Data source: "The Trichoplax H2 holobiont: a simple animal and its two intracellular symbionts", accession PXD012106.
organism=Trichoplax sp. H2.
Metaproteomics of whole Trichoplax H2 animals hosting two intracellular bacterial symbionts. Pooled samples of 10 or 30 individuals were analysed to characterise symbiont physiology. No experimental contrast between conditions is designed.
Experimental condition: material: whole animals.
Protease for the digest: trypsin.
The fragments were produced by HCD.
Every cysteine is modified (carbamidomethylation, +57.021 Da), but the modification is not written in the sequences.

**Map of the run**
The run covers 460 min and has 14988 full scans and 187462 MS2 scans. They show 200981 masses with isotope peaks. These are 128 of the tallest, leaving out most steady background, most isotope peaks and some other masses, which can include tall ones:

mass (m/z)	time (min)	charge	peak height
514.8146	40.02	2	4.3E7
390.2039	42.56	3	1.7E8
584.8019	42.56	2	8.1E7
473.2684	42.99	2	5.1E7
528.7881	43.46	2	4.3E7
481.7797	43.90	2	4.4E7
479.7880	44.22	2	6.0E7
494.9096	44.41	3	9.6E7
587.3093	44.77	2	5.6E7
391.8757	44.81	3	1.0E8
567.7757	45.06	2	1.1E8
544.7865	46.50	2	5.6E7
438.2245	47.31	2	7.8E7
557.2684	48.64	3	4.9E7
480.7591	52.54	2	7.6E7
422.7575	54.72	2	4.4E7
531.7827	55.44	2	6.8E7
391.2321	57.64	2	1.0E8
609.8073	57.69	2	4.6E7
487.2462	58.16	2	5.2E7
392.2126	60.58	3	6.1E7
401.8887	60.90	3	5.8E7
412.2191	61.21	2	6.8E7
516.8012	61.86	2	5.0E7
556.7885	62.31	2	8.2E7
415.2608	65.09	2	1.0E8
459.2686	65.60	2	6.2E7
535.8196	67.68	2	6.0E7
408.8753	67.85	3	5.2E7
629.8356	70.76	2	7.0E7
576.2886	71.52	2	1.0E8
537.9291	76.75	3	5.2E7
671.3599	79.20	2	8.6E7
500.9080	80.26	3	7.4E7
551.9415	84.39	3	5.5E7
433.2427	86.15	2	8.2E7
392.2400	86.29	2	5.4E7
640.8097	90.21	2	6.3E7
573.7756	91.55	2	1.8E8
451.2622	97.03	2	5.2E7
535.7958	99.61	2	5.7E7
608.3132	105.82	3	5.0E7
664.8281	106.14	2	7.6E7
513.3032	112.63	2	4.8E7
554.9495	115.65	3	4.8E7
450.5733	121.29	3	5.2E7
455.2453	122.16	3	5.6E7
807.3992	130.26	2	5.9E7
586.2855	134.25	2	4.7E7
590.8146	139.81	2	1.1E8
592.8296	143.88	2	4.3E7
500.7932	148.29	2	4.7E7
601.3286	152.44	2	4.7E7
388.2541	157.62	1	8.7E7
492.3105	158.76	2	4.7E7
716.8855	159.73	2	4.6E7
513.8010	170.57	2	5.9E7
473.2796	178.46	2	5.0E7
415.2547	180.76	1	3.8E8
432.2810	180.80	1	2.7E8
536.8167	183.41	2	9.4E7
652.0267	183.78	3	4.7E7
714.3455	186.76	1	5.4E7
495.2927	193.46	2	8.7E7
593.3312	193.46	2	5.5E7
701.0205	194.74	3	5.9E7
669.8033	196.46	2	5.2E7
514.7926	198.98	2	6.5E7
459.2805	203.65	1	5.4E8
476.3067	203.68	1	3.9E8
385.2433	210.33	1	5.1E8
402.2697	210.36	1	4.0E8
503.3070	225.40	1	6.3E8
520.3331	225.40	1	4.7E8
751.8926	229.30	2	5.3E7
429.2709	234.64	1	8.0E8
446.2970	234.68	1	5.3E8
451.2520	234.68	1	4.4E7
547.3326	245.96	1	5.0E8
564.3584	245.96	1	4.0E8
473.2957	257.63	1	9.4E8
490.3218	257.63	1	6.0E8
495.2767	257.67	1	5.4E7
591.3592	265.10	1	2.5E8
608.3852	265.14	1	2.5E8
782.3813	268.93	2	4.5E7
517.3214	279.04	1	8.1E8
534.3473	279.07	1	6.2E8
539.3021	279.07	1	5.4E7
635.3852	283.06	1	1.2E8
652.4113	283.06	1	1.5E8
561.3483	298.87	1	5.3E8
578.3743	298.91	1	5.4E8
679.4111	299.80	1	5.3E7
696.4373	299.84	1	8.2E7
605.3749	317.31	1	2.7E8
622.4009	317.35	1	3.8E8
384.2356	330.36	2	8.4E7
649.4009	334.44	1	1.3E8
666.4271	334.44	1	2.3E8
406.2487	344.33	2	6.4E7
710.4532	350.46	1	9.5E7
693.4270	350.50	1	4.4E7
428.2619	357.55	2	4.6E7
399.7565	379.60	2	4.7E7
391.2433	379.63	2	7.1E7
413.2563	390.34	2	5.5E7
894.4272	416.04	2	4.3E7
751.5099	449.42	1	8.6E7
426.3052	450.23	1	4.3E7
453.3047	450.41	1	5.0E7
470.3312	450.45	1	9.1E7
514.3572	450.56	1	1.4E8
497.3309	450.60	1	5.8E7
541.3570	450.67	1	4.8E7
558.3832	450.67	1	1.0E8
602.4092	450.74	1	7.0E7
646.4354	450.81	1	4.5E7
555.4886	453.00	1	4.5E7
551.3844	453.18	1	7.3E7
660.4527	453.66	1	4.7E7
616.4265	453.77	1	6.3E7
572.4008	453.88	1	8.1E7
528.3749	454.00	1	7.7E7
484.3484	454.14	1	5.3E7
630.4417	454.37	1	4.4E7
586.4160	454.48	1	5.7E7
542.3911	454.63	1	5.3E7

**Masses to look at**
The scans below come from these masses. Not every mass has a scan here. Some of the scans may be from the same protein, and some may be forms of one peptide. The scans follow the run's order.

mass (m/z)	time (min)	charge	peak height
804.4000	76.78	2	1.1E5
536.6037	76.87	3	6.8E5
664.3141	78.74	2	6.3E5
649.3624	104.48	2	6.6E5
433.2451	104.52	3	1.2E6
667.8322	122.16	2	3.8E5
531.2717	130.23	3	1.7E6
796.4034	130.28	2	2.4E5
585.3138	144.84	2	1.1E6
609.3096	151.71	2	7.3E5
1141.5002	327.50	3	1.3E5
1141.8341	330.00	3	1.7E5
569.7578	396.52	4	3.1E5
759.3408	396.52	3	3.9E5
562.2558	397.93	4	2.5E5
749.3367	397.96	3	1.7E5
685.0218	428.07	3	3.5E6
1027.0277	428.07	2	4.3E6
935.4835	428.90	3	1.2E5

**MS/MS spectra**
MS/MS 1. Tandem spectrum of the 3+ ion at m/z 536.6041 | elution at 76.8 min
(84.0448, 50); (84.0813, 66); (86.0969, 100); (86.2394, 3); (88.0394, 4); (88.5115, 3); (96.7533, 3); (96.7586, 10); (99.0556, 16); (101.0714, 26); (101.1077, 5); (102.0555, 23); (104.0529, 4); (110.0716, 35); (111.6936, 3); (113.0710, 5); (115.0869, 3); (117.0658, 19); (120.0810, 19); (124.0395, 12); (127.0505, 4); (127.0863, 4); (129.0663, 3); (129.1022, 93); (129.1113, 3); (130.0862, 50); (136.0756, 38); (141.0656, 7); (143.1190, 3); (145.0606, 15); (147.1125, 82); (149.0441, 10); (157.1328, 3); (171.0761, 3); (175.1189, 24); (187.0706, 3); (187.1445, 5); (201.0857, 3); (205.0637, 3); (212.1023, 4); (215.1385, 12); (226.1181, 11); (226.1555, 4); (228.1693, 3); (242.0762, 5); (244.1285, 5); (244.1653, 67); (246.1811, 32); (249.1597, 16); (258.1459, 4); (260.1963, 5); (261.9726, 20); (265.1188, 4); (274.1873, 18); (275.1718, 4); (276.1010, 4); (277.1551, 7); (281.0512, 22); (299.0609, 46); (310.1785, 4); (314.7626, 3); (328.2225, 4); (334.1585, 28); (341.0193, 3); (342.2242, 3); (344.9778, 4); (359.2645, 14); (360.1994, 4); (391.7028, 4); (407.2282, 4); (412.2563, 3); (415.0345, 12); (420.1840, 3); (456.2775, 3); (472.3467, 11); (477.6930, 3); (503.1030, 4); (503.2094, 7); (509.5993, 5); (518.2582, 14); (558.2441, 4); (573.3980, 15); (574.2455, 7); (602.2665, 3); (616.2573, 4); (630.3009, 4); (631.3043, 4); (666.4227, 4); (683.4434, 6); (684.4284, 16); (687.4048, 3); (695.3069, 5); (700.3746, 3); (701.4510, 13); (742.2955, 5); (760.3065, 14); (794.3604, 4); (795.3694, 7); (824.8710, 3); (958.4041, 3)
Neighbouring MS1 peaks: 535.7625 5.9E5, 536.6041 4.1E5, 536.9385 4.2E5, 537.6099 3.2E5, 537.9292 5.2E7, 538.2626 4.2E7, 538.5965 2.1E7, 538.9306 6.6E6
Rank 1: GSDKDAEGM[Oxidation]QTLLVK (confident)
Assigned peaks:
y1 147.1125
y2 246.1811
y3 359.2645
y4 472.3467
y5 573.3980
y6 701.4510
b2 145.0606
b5 503.2094
b6 574.2455
b8 760.3065
y1-H2O 129.1022
y1-NH3 130.0862
y2-H2O 228.1693
y6-H2O 683.4434
y6-NH3 684.4284
y6-H2O++ 342.2242
b2-H2O 127.0505
b3-H2O 242.0762
b8-H2O 742.2955
a2 117.0658
internal TLL 328.2225
internal QTLL 456.2775
immonium E-H2O 84.0448
immonium K-NH3 84.0813
immonium L/I 86.0969
immonium D 88.0394
immonium Q 101.0714
immonium K 101.1077
immonium E 102.0555
immonium M 104.0529

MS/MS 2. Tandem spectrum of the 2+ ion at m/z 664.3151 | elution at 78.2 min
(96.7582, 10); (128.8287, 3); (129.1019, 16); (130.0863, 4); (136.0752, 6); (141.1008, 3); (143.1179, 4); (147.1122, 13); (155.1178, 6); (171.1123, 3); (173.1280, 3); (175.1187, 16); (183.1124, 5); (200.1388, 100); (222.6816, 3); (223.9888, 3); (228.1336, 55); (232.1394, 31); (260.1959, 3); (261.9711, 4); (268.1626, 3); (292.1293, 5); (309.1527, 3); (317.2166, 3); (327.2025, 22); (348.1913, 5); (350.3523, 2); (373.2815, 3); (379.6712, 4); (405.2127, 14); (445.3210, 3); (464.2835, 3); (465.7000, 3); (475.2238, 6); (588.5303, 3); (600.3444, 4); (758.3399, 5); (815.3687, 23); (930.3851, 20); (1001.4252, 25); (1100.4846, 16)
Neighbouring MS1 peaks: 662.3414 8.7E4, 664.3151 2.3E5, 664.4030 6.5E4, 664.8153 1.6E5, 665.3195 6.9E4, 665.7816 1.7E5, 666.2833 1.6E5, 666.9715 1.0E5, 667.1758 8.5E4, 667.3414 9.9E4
Rank 1: not identified

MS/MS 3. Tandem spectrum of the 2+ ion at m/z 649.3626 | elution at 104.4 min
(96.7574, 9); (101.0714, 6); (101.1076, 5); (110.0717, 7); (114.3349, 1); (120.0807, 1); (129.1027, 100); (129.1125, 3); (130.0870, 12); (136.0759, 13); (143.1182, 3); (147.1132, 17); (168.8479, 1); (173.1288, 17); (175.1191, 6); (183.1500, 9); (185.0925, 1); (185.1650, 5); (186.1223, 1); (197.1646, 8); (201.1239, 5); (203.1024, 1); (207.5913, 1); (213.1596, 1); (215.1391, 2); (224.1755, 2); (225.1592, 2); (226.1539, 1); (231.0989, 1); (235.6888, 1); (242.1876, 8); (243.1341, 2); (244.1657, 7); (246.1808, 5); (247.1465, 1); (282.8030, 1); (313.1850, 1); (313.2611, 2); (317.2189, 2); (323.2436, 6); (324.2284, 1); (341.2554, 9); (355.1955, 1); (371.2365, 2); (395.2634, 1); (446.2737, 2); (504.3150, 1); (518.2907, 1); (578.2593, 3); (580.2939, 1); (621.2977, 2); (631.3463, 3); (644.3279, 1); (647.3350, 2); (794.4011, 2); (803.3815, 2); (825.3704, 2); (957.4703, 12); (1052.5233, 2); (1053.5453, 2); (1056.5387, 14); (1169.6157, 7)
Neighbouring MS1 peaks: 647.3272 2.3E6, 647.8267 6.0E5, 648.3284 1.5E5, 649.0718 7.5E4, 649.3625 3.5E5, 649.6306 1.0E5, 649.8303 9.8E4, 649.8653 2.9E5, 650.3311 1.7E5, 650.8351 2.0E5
Rank 1: KLVYFNSEAVK (confident)
Assigned peaks:
y1 147.1132
y2 246.1808
y3 317.2189
y6 647.3350
y7 794.4011
y8 957.4703
y9 1056.5387
y10 1169.6157
b2 242.1876
b3 341.2554
b4 504.3150
y1-H2O 129.1027
y1-NH3 130.0870
b2-H2O 224.1755
b2-NH3 225.1592
b3-H2O 323.2436
b3-NH3 324.2284
a1 101.1076
a3 313.2611
immonium F 120.0807
immonium Y 136.0759

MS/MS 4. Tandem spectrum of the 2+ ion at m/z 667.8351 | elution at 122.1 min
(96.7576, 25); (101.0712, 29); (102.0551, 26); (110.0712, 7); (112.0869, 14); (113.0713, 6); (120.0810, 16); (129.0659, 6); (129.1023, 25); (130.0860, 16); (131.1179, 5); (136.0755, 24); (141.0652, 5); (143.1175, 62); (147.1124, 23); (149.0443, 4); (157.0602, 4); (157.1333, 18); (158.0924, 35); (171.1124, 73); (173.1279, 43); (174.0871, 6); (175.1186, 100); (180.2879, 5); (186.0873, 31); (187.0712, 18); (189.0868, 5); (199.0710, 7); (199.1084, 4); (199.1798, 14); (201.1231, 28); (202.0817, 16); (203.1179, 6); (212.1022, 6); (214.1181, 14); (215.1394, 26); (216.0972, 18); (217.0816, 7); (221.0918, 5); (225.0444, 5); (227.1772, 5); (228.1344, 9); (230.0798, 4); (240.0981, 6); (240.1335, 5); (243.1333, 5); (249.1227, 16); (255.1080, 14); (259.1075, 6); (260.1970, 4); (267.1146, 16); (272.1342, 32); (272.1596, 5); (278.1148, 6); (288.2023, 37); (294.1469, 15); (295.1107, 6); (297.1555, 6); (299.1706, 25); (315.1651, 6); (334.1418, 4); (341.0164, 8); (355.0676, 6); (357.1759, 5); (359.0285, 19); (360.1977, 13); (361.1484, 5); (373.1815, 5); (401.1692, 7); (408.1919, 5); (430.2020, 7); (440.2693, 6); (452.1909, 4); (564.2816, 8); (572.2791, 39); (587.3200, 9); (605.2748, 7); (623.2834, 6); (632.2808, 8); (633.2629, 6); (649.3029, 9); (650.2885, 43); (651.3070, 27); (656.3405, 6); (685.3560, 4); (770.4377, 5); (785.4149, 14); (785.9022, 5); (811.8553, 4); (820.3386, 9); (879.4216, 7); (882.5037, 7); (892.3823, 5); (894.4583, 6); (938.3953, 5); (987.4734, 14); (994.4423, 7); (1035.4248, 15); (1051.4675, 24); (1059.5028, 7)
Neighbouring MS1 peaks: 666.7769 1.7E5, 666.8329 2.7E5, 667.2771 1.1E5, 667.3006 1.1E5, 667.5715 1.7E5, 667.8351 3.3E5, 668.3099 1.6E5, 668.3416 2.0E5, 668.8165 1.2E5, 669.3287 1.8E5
Rank 1: VAIGDDLSAAQM[Oxidation]K (confident)
Assigned peaks:
y1 147.1124
y2 294.1469
y5 564.2816
y6 651.3070
y8 879.4216
y9 994.4423
y10 1051.4675
b2 171.1124
y1-H2O 129.1023
y1-NH3 130.0860
y10-CH4SO 987.4734
a2 143.1175
immonium Q 101.0712

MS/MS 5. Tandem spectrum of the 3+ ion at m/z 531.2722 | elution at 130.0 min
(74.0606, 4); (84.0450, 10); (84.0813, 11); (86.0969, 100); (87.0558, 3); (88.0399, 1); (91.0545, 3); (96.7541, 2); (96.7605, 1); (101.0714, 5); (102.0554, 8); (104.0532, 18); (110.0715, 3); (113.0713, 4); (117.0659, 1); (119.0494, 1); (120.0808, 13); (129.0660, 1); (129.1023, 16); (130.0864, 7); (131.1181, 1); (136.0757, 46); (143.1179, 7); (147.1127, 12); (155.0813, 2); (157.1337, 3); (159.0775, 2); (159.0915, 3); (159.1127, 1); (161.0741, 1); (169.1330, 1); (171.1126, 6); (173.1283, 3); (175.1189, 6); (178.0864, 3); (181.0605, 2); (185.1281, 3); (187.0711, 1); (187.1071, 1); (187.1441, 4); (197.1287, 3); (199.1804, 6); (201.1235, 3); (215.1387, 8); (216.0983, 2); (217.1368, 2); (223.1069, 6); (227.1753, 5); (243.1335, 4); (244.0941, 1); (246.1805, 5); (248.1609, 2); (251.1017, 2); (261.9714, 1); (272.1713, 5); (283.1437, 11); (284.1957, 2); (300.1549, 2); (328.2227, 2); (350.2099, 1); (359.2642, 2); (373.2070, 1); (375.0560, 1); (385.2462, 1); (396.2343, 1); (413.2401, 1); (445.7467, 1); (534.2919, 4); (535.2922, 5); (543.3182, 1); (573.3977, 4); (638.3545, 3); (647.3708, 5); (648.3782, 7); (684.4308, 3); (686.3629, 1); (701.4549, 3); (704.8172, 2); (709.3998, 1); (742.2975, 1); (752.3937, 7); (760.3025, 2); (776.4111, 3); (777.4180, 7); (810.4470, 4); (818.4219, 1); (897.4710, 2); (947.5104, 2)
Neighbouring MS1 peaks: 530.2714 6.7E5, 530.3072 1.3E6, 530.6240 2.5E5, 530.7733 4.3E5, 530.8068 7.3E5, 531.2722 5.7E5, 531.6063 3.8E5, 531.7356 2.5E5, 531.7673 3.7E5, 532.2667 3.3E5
Against scan 1, this peptide measures about 16.00 Da lighter. The peaks in common include scan 1's b8, y1, y2, y3, y5 and y6.
Rank 1: GSDKDAEGMQTLLVK (probable)
Assigned peaks:
y1 147.1127
y1++ 74.0606
y2 246.1805
y3 359.2642
y5 573.3977
y6 701.4549
b8 760.3025
y1-H2O 129.1023
y1-NH3 130.0864
y6-NH3 684.4308
b8-H2O 742.2975
a2 117.0659
internal TLL 328.2227
immonium E-H2O 84.0450
immonium K-NH3 84.0813
immonium L/I 86.0969
immonium D 88.0399
immonium Q 101.0714
immonium E 102.0554
immonium M 104.0532
Likely also present: LGIEIGQTTK/2 at m/z 530.31, with b2 171.1126, y2 248.1609, b3 284.1957, b4 413.2401, y6 647.3708, y7 776.4111

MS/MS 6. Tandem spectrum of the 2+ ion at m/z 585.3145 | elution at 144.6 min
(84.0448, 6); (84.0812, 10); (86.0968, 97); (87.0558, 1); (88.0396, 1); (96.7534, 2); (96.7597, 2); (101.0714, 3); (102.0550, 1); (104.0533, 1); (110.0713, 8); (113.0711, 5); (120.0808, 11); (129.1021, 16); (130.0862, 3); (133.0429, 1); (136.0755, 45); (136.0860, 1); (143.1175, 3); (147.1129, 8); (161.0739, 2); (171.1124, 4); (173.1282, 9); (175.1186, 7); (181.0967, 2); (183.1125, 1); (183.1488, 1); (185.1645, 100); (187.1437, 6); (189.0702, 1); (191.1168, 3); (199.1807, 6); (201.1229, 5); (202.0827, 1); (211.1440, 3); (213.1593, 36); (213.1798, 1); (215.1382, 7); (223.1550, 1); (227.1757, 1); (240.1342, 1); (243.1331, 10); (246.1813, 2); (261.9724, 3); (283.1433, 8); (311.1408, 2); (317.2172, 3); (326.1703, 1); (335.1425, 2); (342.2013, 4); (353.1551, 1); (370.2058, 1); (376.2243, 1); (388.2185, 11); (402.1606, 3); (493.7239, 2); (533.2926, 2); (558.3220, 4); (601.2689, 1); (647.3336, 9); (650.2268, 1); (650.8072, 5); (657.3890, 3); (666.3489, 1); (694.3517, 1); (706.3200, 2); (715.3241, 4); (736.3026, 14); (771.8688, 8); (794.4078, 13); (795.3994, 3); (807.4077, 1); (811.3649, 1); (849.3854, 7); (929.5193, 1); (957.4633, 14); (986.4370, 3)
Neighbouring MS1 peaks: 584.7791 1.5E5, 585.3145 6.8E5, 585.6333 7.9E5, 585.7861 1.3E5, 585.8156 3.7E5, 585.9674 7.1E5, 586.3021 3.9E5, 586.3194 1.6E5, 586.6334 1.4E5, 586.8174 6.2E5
Compared with scan 3, the neutral mass is about 128.10 Da lighter. Recurring here: scan 3's y1, y2, y3, y6, y7 and y8. Moved by the same mass: that scan's b3 to 213.1593 (b2 here), b4 to 376.2243 (b3 here).
Rank 1: LVYFNSEAVK (confident)
Assigned peaks:
y1 147.1129
y2 246.1813
y3 317.2172
y5 533.2926
y6 647.3336
y7 794.4078
y8 957.4633
b2 213.1593
b3 376.2243
y1-H2O 129.1021
y1-NH3 130.0862
a2 185.1645
internal AV-CO 143.1175
internal AV 171.1124
internal NS 202.0827
internal YF-CO 283.1433
internal YF 311.1408
internal NSEA 402.1606
immonium E-H2O 84.0448
immonium K-NH3 84.0812
immonium L/I 86.0968
immonium N 87.0558
immonium E 102.0550
immonium F 120.0808
immonium Y 136.0755

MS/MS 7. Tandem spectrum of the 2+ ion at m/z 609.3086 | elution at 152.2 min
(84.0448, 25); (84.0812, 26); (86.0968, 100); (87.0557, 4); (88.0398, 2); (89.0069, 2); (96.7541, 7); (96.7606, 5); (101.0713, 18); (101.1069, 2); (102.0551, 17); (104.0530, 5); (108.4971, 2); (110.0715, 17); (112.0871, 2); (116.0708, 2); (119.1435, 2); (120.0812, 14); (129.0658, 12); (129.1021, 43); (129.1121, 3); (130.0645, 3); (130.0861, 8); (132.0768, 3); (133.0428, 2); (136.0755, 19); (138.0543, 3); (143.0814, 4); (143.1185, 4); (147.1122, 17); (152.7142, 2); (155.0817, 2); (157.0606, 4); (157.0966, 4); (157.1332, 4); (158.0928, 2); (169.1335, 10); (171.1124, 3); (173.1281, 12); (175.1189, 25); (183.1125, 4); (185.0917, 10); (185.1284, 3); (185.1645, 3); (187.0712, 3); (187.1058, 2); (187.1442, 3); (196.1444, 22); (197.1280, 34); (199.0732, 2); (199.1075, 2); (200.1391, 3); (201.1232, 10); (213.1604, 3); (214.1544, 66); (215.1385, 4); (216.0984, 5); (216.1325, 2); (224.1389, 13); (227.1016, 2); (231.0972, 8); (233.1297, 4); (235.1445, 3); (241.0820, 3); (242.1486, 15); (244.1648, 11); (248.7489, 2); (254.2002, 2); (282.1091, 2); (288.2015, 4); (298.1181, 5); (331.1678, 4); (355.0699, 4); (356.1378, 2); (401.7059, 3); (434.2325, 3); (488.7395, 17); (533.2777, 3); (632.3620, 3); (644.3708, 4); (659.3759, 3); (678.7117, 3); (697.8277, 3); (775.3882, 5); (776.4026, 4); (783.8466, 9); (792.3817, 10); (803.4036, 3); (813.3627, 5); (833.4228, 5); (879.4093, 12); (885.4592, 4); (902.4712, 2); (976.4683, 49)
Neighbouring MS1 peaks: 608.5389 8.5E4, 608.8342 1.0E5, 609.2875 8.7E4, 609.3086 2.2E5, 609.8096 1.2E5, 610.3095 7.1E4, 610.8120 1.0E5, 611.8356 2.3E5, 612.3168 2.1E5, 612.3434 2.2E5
Rank 1: QIPSCVNMLR (confident)
Assigned peaks:
y1 175.1189
y2 288.2015
y4 533.2777
y5 632.3620
y6 792.3817
y7 879.4093
y8 976.4683
y8++ 488.7395
b2 242.1486
y1-NH3 158.0928
b2-H2O 224.1389
a1 101.0713
a2 214.1544
immonium Q-NH3 84.0448
immonium L/I 86.0968
immonium N 87.0557
immonium M 104.0530
immonium R-NH3 112.0871
immonium R 129.1121
immonium C(cam) 133.0428

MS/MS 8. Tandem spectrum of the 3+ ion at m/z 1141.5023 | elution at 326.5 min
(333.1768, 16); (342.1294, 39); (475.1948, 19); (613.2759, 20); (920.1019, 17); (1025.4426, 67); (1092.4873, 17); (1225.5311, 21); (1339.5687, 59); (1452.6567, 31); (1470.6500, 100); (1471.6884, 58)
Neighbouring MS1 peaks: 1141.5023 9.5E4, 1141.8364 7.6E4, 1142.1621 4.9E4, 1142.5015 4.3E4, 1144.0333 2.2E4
Rank 1: GTNFDEAVDHIDGVPDESALNAEGYEDEVDAK as its M+1 isotope (possible)
Assigned peaks:
y3 333.1768
y9 1025.4426
y11 1225.5311
y11++ 613.2759
y12 1339.5687
y13 1452.6567
b14 1470.6500
internal PDE 342.1294

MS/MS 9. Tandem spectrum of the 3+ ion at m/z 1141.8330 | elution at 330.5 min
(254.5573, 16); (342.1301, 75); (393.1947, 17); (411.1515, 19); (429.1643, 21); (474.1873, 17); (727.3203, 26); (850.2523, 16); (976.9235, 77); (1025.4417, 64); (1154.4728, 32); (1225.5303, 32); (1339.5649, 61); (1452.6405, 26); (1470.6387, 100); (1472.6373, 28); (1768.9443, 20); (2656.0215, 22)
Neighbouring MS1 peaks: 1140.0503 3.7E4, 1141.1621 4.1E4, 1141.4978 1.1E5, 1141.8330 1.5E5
Rank 1: GTNFDEAVDHIDGVPDESALNAEGYEDEVDAK as its M+2 isotope (possible)
Assigned peaks:
y9 1025.4417
y10 1154.4728
y11 1225.5303
y12 1339.5649
y13 1452.6405
b14 1470.6387
b14-NH3++ 727.3203
b19-NH3++ 976.9235
internal PDE 342.1301

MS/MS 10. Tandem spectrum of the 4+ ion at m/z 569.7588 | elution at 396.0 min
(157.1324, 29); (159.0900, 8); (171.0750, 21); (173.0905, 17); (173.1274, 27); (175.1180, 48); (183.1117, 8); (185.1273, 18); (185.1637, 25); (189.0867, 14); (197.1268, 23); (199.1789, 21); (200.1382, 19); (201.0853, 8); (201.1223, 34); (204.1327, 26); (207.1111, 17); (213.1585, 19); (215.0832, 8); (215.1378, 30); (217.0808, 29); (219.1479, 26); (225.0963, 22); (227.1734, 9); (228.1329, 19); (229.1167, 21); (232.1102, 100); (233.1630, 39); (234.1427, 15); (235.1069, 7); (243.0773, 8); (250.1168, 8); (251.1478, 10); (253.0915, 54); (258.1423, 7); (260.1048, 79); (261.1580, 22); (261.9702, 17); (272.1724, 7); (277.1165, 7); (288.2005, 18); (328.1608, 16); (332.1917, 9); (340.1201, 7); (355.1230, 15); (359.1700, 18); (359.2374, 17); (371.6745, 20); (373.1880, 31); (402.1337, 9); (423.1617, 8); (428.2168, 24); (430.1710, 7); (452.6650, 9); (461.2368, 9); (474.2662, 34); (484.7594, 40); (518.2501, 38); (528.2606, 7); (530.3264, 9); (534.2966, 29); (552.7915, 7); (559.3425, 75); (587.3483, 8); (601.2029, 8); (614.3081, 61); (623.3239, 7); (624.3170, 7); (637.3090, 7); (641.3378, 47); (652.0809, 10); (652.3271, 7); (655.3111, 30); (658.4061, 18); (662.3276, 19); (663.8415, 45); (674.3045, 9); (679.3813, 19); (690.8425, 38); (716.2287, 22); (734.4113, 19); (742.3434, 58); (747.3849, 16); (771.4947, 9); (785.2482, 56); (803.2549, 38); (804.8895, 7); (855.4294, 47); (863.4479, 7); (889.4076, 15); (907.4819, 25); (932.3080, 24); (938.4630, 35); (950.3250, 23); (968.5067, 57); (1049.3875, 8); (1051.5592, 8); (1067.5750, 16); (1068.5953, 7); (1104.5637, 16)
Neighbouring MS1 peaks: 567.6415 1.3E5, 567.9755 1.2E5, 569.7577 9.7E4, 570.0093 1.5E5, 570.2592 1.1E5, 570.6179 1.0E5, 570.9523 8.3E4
Rank 1: DHSTCDSFVCVLLSHGEQGK (confident)
Assigned peaks:
y2 204.1327
y3 332.1917
y4 461.2368
y5 518.2501
y6 655.3111
y6++ 328.1608
y7 742.3434
y7++ 371.6745
y8 855.4294
y8++ 428.2168
y9 968.5067
y9++ 484.7594
y10 1067.5750
y10++ 534.2966
y11++ 614.3081
y12++ 663.8415
b2 253.0915
b3 340.1201
b5 601.2029
b6 716.2287
b7 803.2549
b7++ 402.1337
b8 950.3250
b9 1049.3875
y6-H2O 637.3090
b4-H2O 423.1617
b7-H2O 785.2482
b8-H2O 932.3080
a2 225.0963
internal VCV 359.1700
internal CVL 373.1880

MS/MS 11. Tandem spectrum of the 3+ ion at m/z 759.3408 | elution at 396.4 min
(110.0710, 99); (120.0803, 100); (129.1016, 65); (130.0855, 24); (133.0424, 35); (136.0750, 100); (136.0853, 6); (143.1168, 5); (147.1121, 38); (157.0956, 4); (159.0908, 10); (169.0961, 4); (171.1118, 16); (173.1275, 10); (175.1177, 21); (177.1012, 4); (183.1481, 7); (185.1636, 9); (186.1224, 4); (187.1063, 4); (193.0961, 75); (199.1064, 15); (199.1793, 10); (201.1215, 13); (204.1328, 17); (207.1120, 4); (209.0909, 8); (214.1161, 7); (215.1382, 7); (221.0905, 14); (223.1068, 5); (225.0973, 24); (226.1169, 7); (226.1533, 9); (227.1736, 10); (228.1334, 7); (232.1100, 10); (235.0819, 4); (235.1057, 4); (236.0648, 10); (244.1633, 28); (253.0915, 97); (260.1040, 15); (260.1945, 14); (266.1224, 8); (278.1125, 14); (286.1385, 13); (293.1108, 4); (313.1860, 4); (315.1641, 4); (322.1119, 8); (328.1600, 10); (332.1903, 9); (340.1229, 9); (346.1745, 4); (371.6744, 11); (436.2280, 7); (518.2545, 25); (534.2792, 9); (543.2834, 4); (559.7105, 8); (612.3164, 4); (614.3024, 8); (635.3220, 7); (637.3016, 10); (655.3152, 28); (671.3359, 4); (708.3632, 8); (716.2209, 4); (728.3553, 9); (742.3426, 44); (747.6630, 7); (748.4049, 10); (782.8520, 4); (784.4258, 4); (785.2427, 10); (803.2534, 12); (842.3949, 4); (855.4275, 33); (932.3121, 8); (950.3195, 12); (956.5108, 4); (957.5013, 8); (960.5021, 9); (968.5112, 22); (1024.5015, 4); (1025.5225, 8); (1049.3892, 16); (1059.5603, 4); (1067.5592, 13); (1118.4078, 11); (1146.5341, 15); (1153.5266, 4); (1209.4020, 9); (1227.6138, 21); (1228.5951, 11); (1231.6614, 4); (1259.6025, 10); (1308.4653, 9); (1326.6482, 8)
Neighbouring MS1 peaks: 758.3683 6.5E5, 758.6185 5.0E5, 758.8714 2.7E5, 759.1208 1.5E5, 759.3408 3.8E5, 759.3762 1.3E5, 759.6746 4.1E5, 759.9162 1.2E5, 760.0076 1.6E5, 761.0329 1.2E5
Same neutral mass as scan 10, at another charge and at about the same time. The peaks in common include scan 10's y5, y6, y6++, y7, y7++, y8, y9 and y11++.
Rank 1: DHSTCDSFVCVLLSHGEQGK (confident)
Assigned peaks:
y1 147.1121
y2 204.1328
y3 332.1903
y5 518.2545
y6 655.3152
y6++ 328.1600
y7 742.3426
y7++ 371.6744
y8 855.4275
y9 968.5112
y11 1227.6138
y11++ 614.3024
b2 253.0915
b3 340.1229
b4++ 221.0905
b6 716.2209
b7 803.2534
b8 950.3195
b9 1049.3892
y1-H2O 129.1016
y1-NH3 130.0855
y2-H2O 186.1224
y2-NH3 187.1063
y3-NH3 315.1641
y6-H2O 637.3016
b2-H2O 235.0819
b3-H2O 322.1119
b7-H2O 785.2427
b8-H2O 932.3121
a2 225.0973
internal LS-CO 173.1275
internal LL-CO 199.1793
internal LS 201.1215
internal SF-CO 207.1120
internal LL 227.1736
internal VC-CO 232.1100
internal SF 235.1057
internal VC 260.1040
immonium H 110.0710
immonium F 120.0803
immonium C(cam) 133.0424
Likely also present: GYGFIHRDDTGEDVFVHQTAIQANNPK/4 at m/z 758.12, with y2 244.1633, b3 278.1125, y5 543.2834, y7 784.4258, y9 956.5108

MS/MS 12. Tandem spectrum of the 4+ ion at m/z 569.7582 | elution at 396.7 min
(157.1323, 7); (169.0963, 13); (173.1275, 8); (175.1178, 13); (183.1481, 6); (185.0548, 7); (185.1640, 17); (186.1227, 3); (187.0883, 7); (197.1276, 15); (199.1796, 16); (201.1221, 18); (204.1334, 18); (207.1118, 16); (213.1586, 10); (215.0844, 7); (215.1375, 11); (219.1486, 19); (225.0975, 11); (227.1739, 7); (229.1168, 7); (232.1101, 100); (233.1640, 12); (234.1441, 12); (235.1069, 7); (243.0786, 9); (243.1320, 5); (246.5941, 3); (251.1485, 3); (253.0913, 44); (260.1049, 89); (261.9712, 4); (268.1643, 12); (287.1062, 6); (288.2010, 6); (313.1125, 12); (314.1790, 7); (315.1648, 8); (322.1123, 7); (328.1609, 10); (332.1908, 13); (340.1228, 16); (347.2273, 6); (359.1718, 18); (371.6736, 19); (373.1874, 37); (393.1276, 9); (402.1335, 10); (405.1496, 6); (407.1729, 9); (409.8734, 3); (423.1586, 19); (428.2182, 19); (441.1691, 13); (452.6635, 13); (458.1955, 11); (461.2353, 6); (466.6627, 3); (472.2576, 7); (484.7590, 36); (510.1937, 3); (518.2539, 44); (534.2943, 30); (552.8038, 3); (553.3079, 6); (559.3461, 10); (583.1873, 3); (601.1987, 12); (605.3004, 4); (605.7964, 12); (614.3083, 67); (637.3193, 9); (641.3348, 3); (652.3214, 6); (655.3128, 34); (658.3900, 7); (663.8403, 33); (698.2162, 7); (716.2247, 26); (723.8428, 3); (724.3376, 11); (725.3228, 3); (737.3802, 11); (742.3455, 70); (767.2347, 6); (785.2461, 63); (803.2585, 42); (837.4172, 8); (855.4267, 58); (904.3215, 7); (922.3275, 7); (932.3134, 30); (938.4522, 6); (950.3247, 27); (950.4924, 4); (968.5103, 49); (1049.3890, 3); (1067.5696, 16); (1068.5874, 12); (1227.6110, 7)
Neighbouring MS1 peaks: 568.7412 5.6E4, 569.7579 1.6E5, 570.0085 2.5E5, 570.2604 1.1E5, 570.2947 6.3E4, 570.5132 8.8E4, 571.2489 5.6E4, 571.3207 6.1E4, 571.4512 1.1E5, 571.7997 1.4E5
The same precursor as scan 10. The peaks in common include that scan's y8, y8++, y9, y9++, y10, y10++, y11++ and y12++.
Rank 1: DHSTCDSFVCVLLSHGEQGK (confident)
Assigned peaks:
y2 204.1334
y3 332.1908
y4 461.2353
y5 518.2539
y6 655.3128
y6++ 328.1609
y7 742.3455
y7++ 371.6736
y8 855.4267
y8++ 428.2182
y9 968.5103
y9++ 484.7590
y10 1067.5696
y10++ 534.2943
y11 1227.6110
y11++ 614.3083
y11+++ 409.8734
y12++ 663.8403
y13++ 737.3802
b2 253.0913
b3 340.1228
b4 441.1691
b5 601.1987
b6 716.2247
b7 803.2585
b7++ 402.1335
b8 950.3247
b9 1049.3890
y2-H2O 186.1227
y3-H2O 314.1790
y3-NH3 315.1648
y7-H2O 724.3376
y7-NH3 725.3228
y8-H2O 837.4172
y9-H2O 950.4924
y11-H2O++ 605.3004
y11-NH3++ 605.7964
b3-H2O 322.1123
b4-H2O 423.1586
b5-H2O 583.1873
b6-H2O 698.2162
b7-H2O 785.2461
b7-H2O++ 393.1276
b8-H2O 932.3134
b8-H2O++ 466.6627
a2 225.0975
a8 922.3275
internal LS-CO 173.1275
internal VL-CO 185.1640
internal LL-CO 199.1796
internal LS 201.1221
internal SF-CO 207.1118
internal VL 213.1586
internal LL 227.1739
internal VC-CO 232.1101
internal SF 235.1069
internal VC 260.1049
internal VCV 359.1718
internal CVL 373.1874
internal FVC 407.1729
internal VCVL 472.2576

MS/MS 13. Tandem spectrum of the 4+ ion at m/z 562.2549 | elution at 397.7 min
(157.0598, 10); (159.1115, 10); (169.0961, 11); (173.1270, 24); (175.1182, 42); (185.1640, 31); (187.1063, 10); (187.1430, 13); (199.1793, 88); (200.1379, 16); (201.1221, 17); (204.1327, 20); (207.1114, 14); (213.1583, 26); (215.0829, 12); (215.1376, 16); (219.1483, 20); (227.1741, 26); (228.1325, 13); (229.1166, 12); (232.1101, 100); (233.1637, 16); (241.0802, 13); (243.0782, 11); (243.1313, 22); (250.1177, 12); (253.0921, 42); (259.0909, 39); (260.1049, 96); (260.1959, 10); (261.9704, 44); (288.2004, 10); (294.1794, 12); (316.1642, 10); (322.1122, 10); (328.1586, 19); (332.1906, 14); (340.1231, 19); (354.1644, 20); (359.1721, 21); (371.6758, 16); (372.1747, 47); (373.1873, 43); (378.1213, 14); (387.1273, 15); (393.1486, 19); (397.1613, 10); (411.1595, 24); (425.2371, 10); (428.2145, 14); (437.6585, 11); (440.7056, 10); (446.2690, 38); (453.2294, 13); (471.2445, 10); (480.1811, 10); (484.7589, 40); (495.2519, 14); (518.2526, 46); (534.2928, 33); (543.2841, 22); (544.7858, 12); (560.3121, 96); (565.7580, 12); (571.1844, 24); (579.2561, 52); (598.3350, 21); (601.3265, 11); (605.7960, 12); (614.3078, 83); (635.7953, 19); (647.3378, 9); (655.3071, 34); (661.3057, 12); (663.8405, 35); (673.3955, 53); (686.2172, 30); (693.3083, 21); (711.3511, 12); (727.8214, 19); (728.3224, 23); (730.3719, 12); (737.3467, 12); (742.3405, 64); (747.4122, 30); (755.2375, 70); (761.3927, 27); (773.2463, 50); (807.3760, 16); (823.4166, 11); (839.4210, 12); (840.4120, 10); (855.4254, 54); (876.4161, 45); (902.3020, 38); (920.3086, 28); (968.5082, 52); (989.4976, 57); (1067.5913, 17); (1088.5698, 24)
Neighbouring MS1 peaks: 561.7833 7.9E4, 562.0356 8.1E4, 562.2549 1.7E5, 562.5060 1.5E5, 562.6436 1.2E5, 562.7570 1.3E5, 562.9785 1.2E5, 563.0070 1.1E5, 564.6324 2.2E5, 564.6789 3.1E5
Rank 1: DHSACDSFVCVLLSHGEQGK (confident)
Assigned peaks:
y2 204.1327
y3 332.1906
y5 518.2526
y6 655.3071
y6++ 328.1586
y7 742.3405
y7++ 371.6758
y8 855.4254
y8++ 428.2145
y9 968.5082
y9++ 484.7589
y10++ 534.2928
y11++ 614.3078
y12++ 663.8405
b2 253.0921
b3 340.1231
b4 411.1595
b5 571.1844
b6 686.2172
b7 773.2463
b7++ 387.1273
b8 920.3086
y2-NH3 187.1063
y11-NH3++ 605.7960
b3-H2O 322.1122
b4-H2O 393.1486
b7-H2O 755.2375
b7-H2O++ 378.1213
b8-H2O 902.3020
internal VCV 359.1721
internal CVL 373.1873

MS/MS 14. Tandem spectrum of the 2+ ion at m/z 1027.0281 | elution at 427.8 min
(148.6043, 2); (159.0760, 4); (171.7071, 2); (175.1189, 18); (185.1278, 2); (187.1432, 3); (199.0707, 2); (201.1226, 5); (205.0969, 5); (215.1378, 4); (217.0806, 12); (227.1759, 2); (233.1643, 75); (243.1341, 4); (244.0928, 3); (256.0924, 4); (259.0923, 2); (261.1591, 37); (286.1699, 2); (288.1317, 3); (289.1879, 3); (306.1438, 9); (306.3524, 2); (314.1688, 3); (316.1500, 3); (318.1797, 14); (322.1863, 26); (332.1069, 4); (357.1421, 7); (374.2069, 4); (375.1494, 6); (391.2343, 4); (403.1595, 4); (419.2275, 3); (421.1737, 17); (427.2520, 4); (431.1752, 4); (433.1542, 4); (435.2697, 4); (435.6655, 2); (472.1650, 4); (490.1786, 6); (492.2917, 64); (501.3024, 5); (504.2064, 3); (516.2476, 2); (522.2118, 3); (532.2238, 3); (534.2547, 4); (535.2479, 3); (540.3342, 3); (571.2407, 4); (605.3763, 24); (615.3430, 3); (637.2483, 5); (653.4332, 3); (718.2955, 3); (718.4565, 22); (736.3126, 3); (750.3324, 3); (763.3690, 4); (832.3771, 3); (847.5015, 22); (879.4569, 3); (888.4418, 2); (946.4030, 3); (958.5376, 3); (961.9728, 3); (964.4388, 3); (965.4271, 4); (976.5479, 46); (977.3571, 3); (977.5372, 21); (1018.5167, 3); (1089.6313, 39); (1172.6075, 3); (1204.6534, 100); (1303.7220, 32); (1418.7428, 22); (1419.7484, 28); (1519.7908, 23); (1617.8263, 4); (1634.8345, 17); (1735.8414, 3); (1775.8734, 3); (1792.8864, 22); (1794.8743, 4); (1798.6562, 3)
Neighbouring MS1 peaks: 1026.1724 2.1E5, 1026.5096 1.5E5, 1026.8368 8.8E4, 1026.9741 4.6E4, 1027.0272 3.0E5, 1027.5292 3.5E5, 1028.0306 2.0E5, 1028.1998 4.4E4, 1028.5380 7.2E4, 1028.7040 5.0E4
Rank 1: IFGTDTDVDIEELLGLFR (confident)
Assigned peaks:
y1 175.1189
y2 322.1863
y3 435.2697
y4 492.2917
y5 605.3763
y6 718.4565
y7 847.5015
y8 976.5479
y9 1089.6313
y10 1204.6534
y11 1303.7220
y12 1418.7428
y13 1519.7908
y14 1634.8345
y16 1792.8864
b2 261.1591
b3 318.1797
b4 419.2275
b5 534.2547
b7 750.3324
y8-H2O 958.5376
y16-NH3 1775.8734
y16-NH3++ 888.4418
y17-NH3++ 961.9728
b5-H2O 516.2476
b9-H2O 946.4030
a2 233.1643
a4 391.2343
precursor-NH3++ 1018.5167
internal GT 159.0760
internal TD-H2O 199.0707
internal FG 205.0969
internal IE-CO 215.1378
internal TD 217.0806
internal LL 227.1759
internal IE 243.1341
internal EE 259.0923
internal FGT-H2O 288.1317
internal FGT 306.1438
internal TDV 316.1500
internal DTD 332.1069
internal GTDT 375.1494
internal FGTD 421.1737
internal DTDV 431.1752
internal TDTD 433.1542
y12 isotope 1419.7484

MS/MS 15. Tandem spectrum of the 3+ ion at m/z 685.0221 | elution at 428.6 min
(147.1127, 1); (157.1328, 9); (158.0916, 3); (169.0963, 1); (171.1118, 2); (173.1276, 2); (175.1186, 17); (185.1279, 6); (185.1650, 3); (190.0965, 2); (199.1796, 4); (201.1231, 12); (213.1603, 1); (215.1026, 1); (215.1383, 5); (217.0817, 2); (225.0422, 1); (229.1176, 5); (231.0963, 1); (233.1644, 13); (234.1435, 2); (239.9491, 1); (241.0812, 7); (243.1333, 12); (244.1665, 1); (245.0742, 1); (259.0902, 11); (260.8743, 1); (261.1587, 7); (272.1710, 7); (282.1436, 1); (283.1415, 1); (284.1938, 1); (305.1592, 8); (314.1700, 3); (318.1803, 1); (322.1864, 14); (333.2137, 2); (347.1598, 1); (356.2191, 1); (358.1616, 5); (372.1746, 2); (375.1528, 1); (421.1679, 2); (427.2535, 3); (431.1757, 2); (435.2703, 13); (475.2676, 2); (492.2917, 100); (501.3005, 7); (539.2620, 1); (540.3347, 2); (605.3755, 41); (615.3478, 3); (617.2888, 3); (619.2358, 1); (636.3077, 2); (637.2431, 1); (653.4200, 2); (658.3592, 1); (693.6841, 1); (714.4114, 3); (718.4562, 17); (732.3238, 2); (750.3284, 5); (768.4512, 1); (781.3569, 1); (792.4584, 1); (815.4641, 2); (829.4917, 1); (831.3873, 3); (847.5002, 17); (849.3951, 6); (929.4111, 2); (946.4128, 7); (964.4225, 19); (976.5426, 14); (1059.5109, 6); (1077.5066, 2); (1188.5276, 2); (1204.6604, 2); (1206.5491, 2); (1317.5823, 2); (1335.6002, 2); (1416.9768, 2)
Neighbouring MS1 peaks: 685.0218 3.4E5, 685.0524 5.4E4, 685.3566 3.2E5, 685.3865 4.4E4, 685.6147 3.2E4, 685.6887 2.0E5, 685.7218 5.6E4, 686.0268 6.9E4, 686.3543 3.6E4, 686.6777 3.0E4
Same neutral mass as scan 14, at another charge. The peaks in common include scan 14's y2, y3, y4, y5, y6, y7, y8 and y10.
Rank 1: IFGTDTDVDIEELLGLFR (confident)
Assigned peaks:
y1 175.1186
y2 322.1864
y3 435.2703
y4 492.2917
y5 605.3755
y6 718.4562
y7 847.5002
y8 976.5426
y10 1204.6604
b2 261.1587
b3 318.1803
b7 750.3284
b8 849.3951
b9 964.4225
b10 1077.5066
b11 1206.5491
b12 1335.6002
y1-NH3 158.0916
y2-NH3 305.1592
y4-NH3 475.2676
y7-H2O 829.4917
b6-H2O 617.2888
b7-H2O 732.3238
b8-H2O 831.3873
b9-H2O 946.4128
b11-H2O 1188.5276
b12-H2O 1317.5823
a2 233.1644
internal LG 171.1118
internal DI-CO 201.1231
internal DV 215.1026
internal IE-CO 215.1383
internal TD 217.0817
internal DI 229.1176
internal EE-CO 231.0963
internal EE-H2O 241.0812
internal IE 243.1333
internal EE 259.0902
internal LLG 284.1938
internal ELL 356.2191
internal DIE 358.1616
internal IEE 372.1746
internal GTDT 375.1528
internal FGTD 421.1679
internal DTDV 431.1757

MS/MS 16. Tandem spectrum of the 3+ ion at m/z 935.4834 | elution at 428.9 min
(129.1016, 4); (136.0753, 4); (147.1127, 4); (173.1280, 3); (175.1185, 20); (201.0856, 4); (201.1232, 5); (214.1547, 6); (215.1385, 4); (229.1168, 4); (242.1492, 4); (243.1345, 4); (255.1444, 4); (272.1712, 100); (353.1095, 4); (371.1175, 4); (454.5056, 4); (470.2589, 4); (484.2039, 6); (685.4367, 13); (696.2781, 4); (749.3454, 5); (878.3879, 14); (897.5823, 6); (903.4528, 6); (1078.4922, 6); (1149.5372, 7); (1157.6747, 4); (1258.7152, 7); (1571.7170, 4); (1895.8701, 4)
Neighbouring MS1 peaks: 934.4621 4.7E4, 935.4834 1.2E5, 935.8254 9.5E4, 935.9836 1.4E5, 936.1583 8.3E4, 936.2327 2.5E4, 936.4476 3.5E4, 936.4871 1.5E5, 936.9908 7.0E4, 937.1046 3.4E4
Rank 1: QLDLITMLTIVNNSVATVESSTSDPR (probable)
Assigned peaks:
y1 175.1185
y2 272.1712
y7 749.3454
y8 878.3879
y10 1078.4922
y11 1149.5372
b2 242.1492
b4 470.2589
y2-NH3 255.1444
a2 214.1547
internal TV-CO 173.1280
internal TV 201.1232
internal IT 215.1385
internal LD 229.1168

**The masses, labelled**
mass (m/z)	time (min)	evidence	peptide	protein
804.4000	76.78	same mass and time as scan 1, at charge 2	GSDKDAEGM[Oxidation]QTLLVK	a variant or close relative of Uncharacterized protein (B3S1J2)
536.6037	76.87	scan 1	GSDKDAEGM[Oxidation]QTLLVK	a variant or close relative of Uncharacterized protein (B3S1J2)
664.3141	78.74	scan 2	not assigned	-
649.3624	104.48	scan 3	KLVYFNSEAVK	Uncharacterized protein (B3S1J2)
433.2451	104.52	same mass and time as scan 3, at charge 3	KLVYFNSEAVK	Uncharacterized protein (B3S1J2)
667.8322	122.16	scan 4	VAIGDDLSAAQM[Oxidation]K	Uncharacterized protein (B3S1J2)
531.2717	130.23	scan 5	GSDKDAEGMQTLLVK	a variant or close relative of Uncharacterized protein (B3S1J2)
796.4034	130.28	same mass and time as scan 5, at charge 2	GSDKDAEGMQTLLVK	a variant or close relative of Uncharacterized protein (B3S1J2)
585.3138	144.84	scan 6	LVYFNSEAVK	Uncharacterized protein (B3S1J2)
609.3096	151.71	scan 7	QIPSCVNMLR	Uncharacterized protein (B3S1J2)
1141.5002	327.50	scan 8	GTNFDEAVDHIDGVPDESALNAEGYEDEVDAK as its M+1 isotope (uncertain)	Uncharacterized protein (B3S1J2), if the peptide is right
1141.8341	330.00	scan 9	GTNFDEAVDHIDGVPDESALNAEGYEDEVDAK as its M+2 isotope (uncertain)	Uncharacterized protein (B3S1J2), if the peptide is right
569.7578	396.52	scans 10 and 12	DHSTCDSFVCVLLSHGEQGK	Uncharacterized protein (B3S1J2)
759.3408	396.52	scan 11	DHSTCDSFVCVLLSHGEQGK	Uncharacterized protein (B3S1J2)
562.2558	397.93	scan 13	DHSACDSFVCVLLSHGEQGK	a variant or close relative of Uncharacterized protein (B3S1J2)
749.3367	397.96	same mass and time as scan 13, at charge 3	DHSACDSFVCVLLSHGEQGK	a variant or close relative of Uncharacterized protein (B3S1J2)
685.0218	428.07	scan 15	IFGTDTDVDIEELLGLFR	Uncharacterized protein (B3S1J2)
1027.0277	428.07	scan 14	IFGTDTDVDIEELLGLFR	Uncharacterized protein (B3S1J2)
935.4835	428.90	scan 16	QLDLITMLTIVNNSVATVESSTSDPR	Uncharacterized protein (B3S1J2)

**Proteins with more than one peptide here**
- Scans 1, 3, 4, 5, 6, 7, 10, 11, 12, 13, 14, 15 and 16: 9 peptides of Uncharacterized protein (TRIADDRAFT_50539, B3S1J2, Trichoplax adhaerens) or of its close relatives. Scans 8 and 9 may belong here too.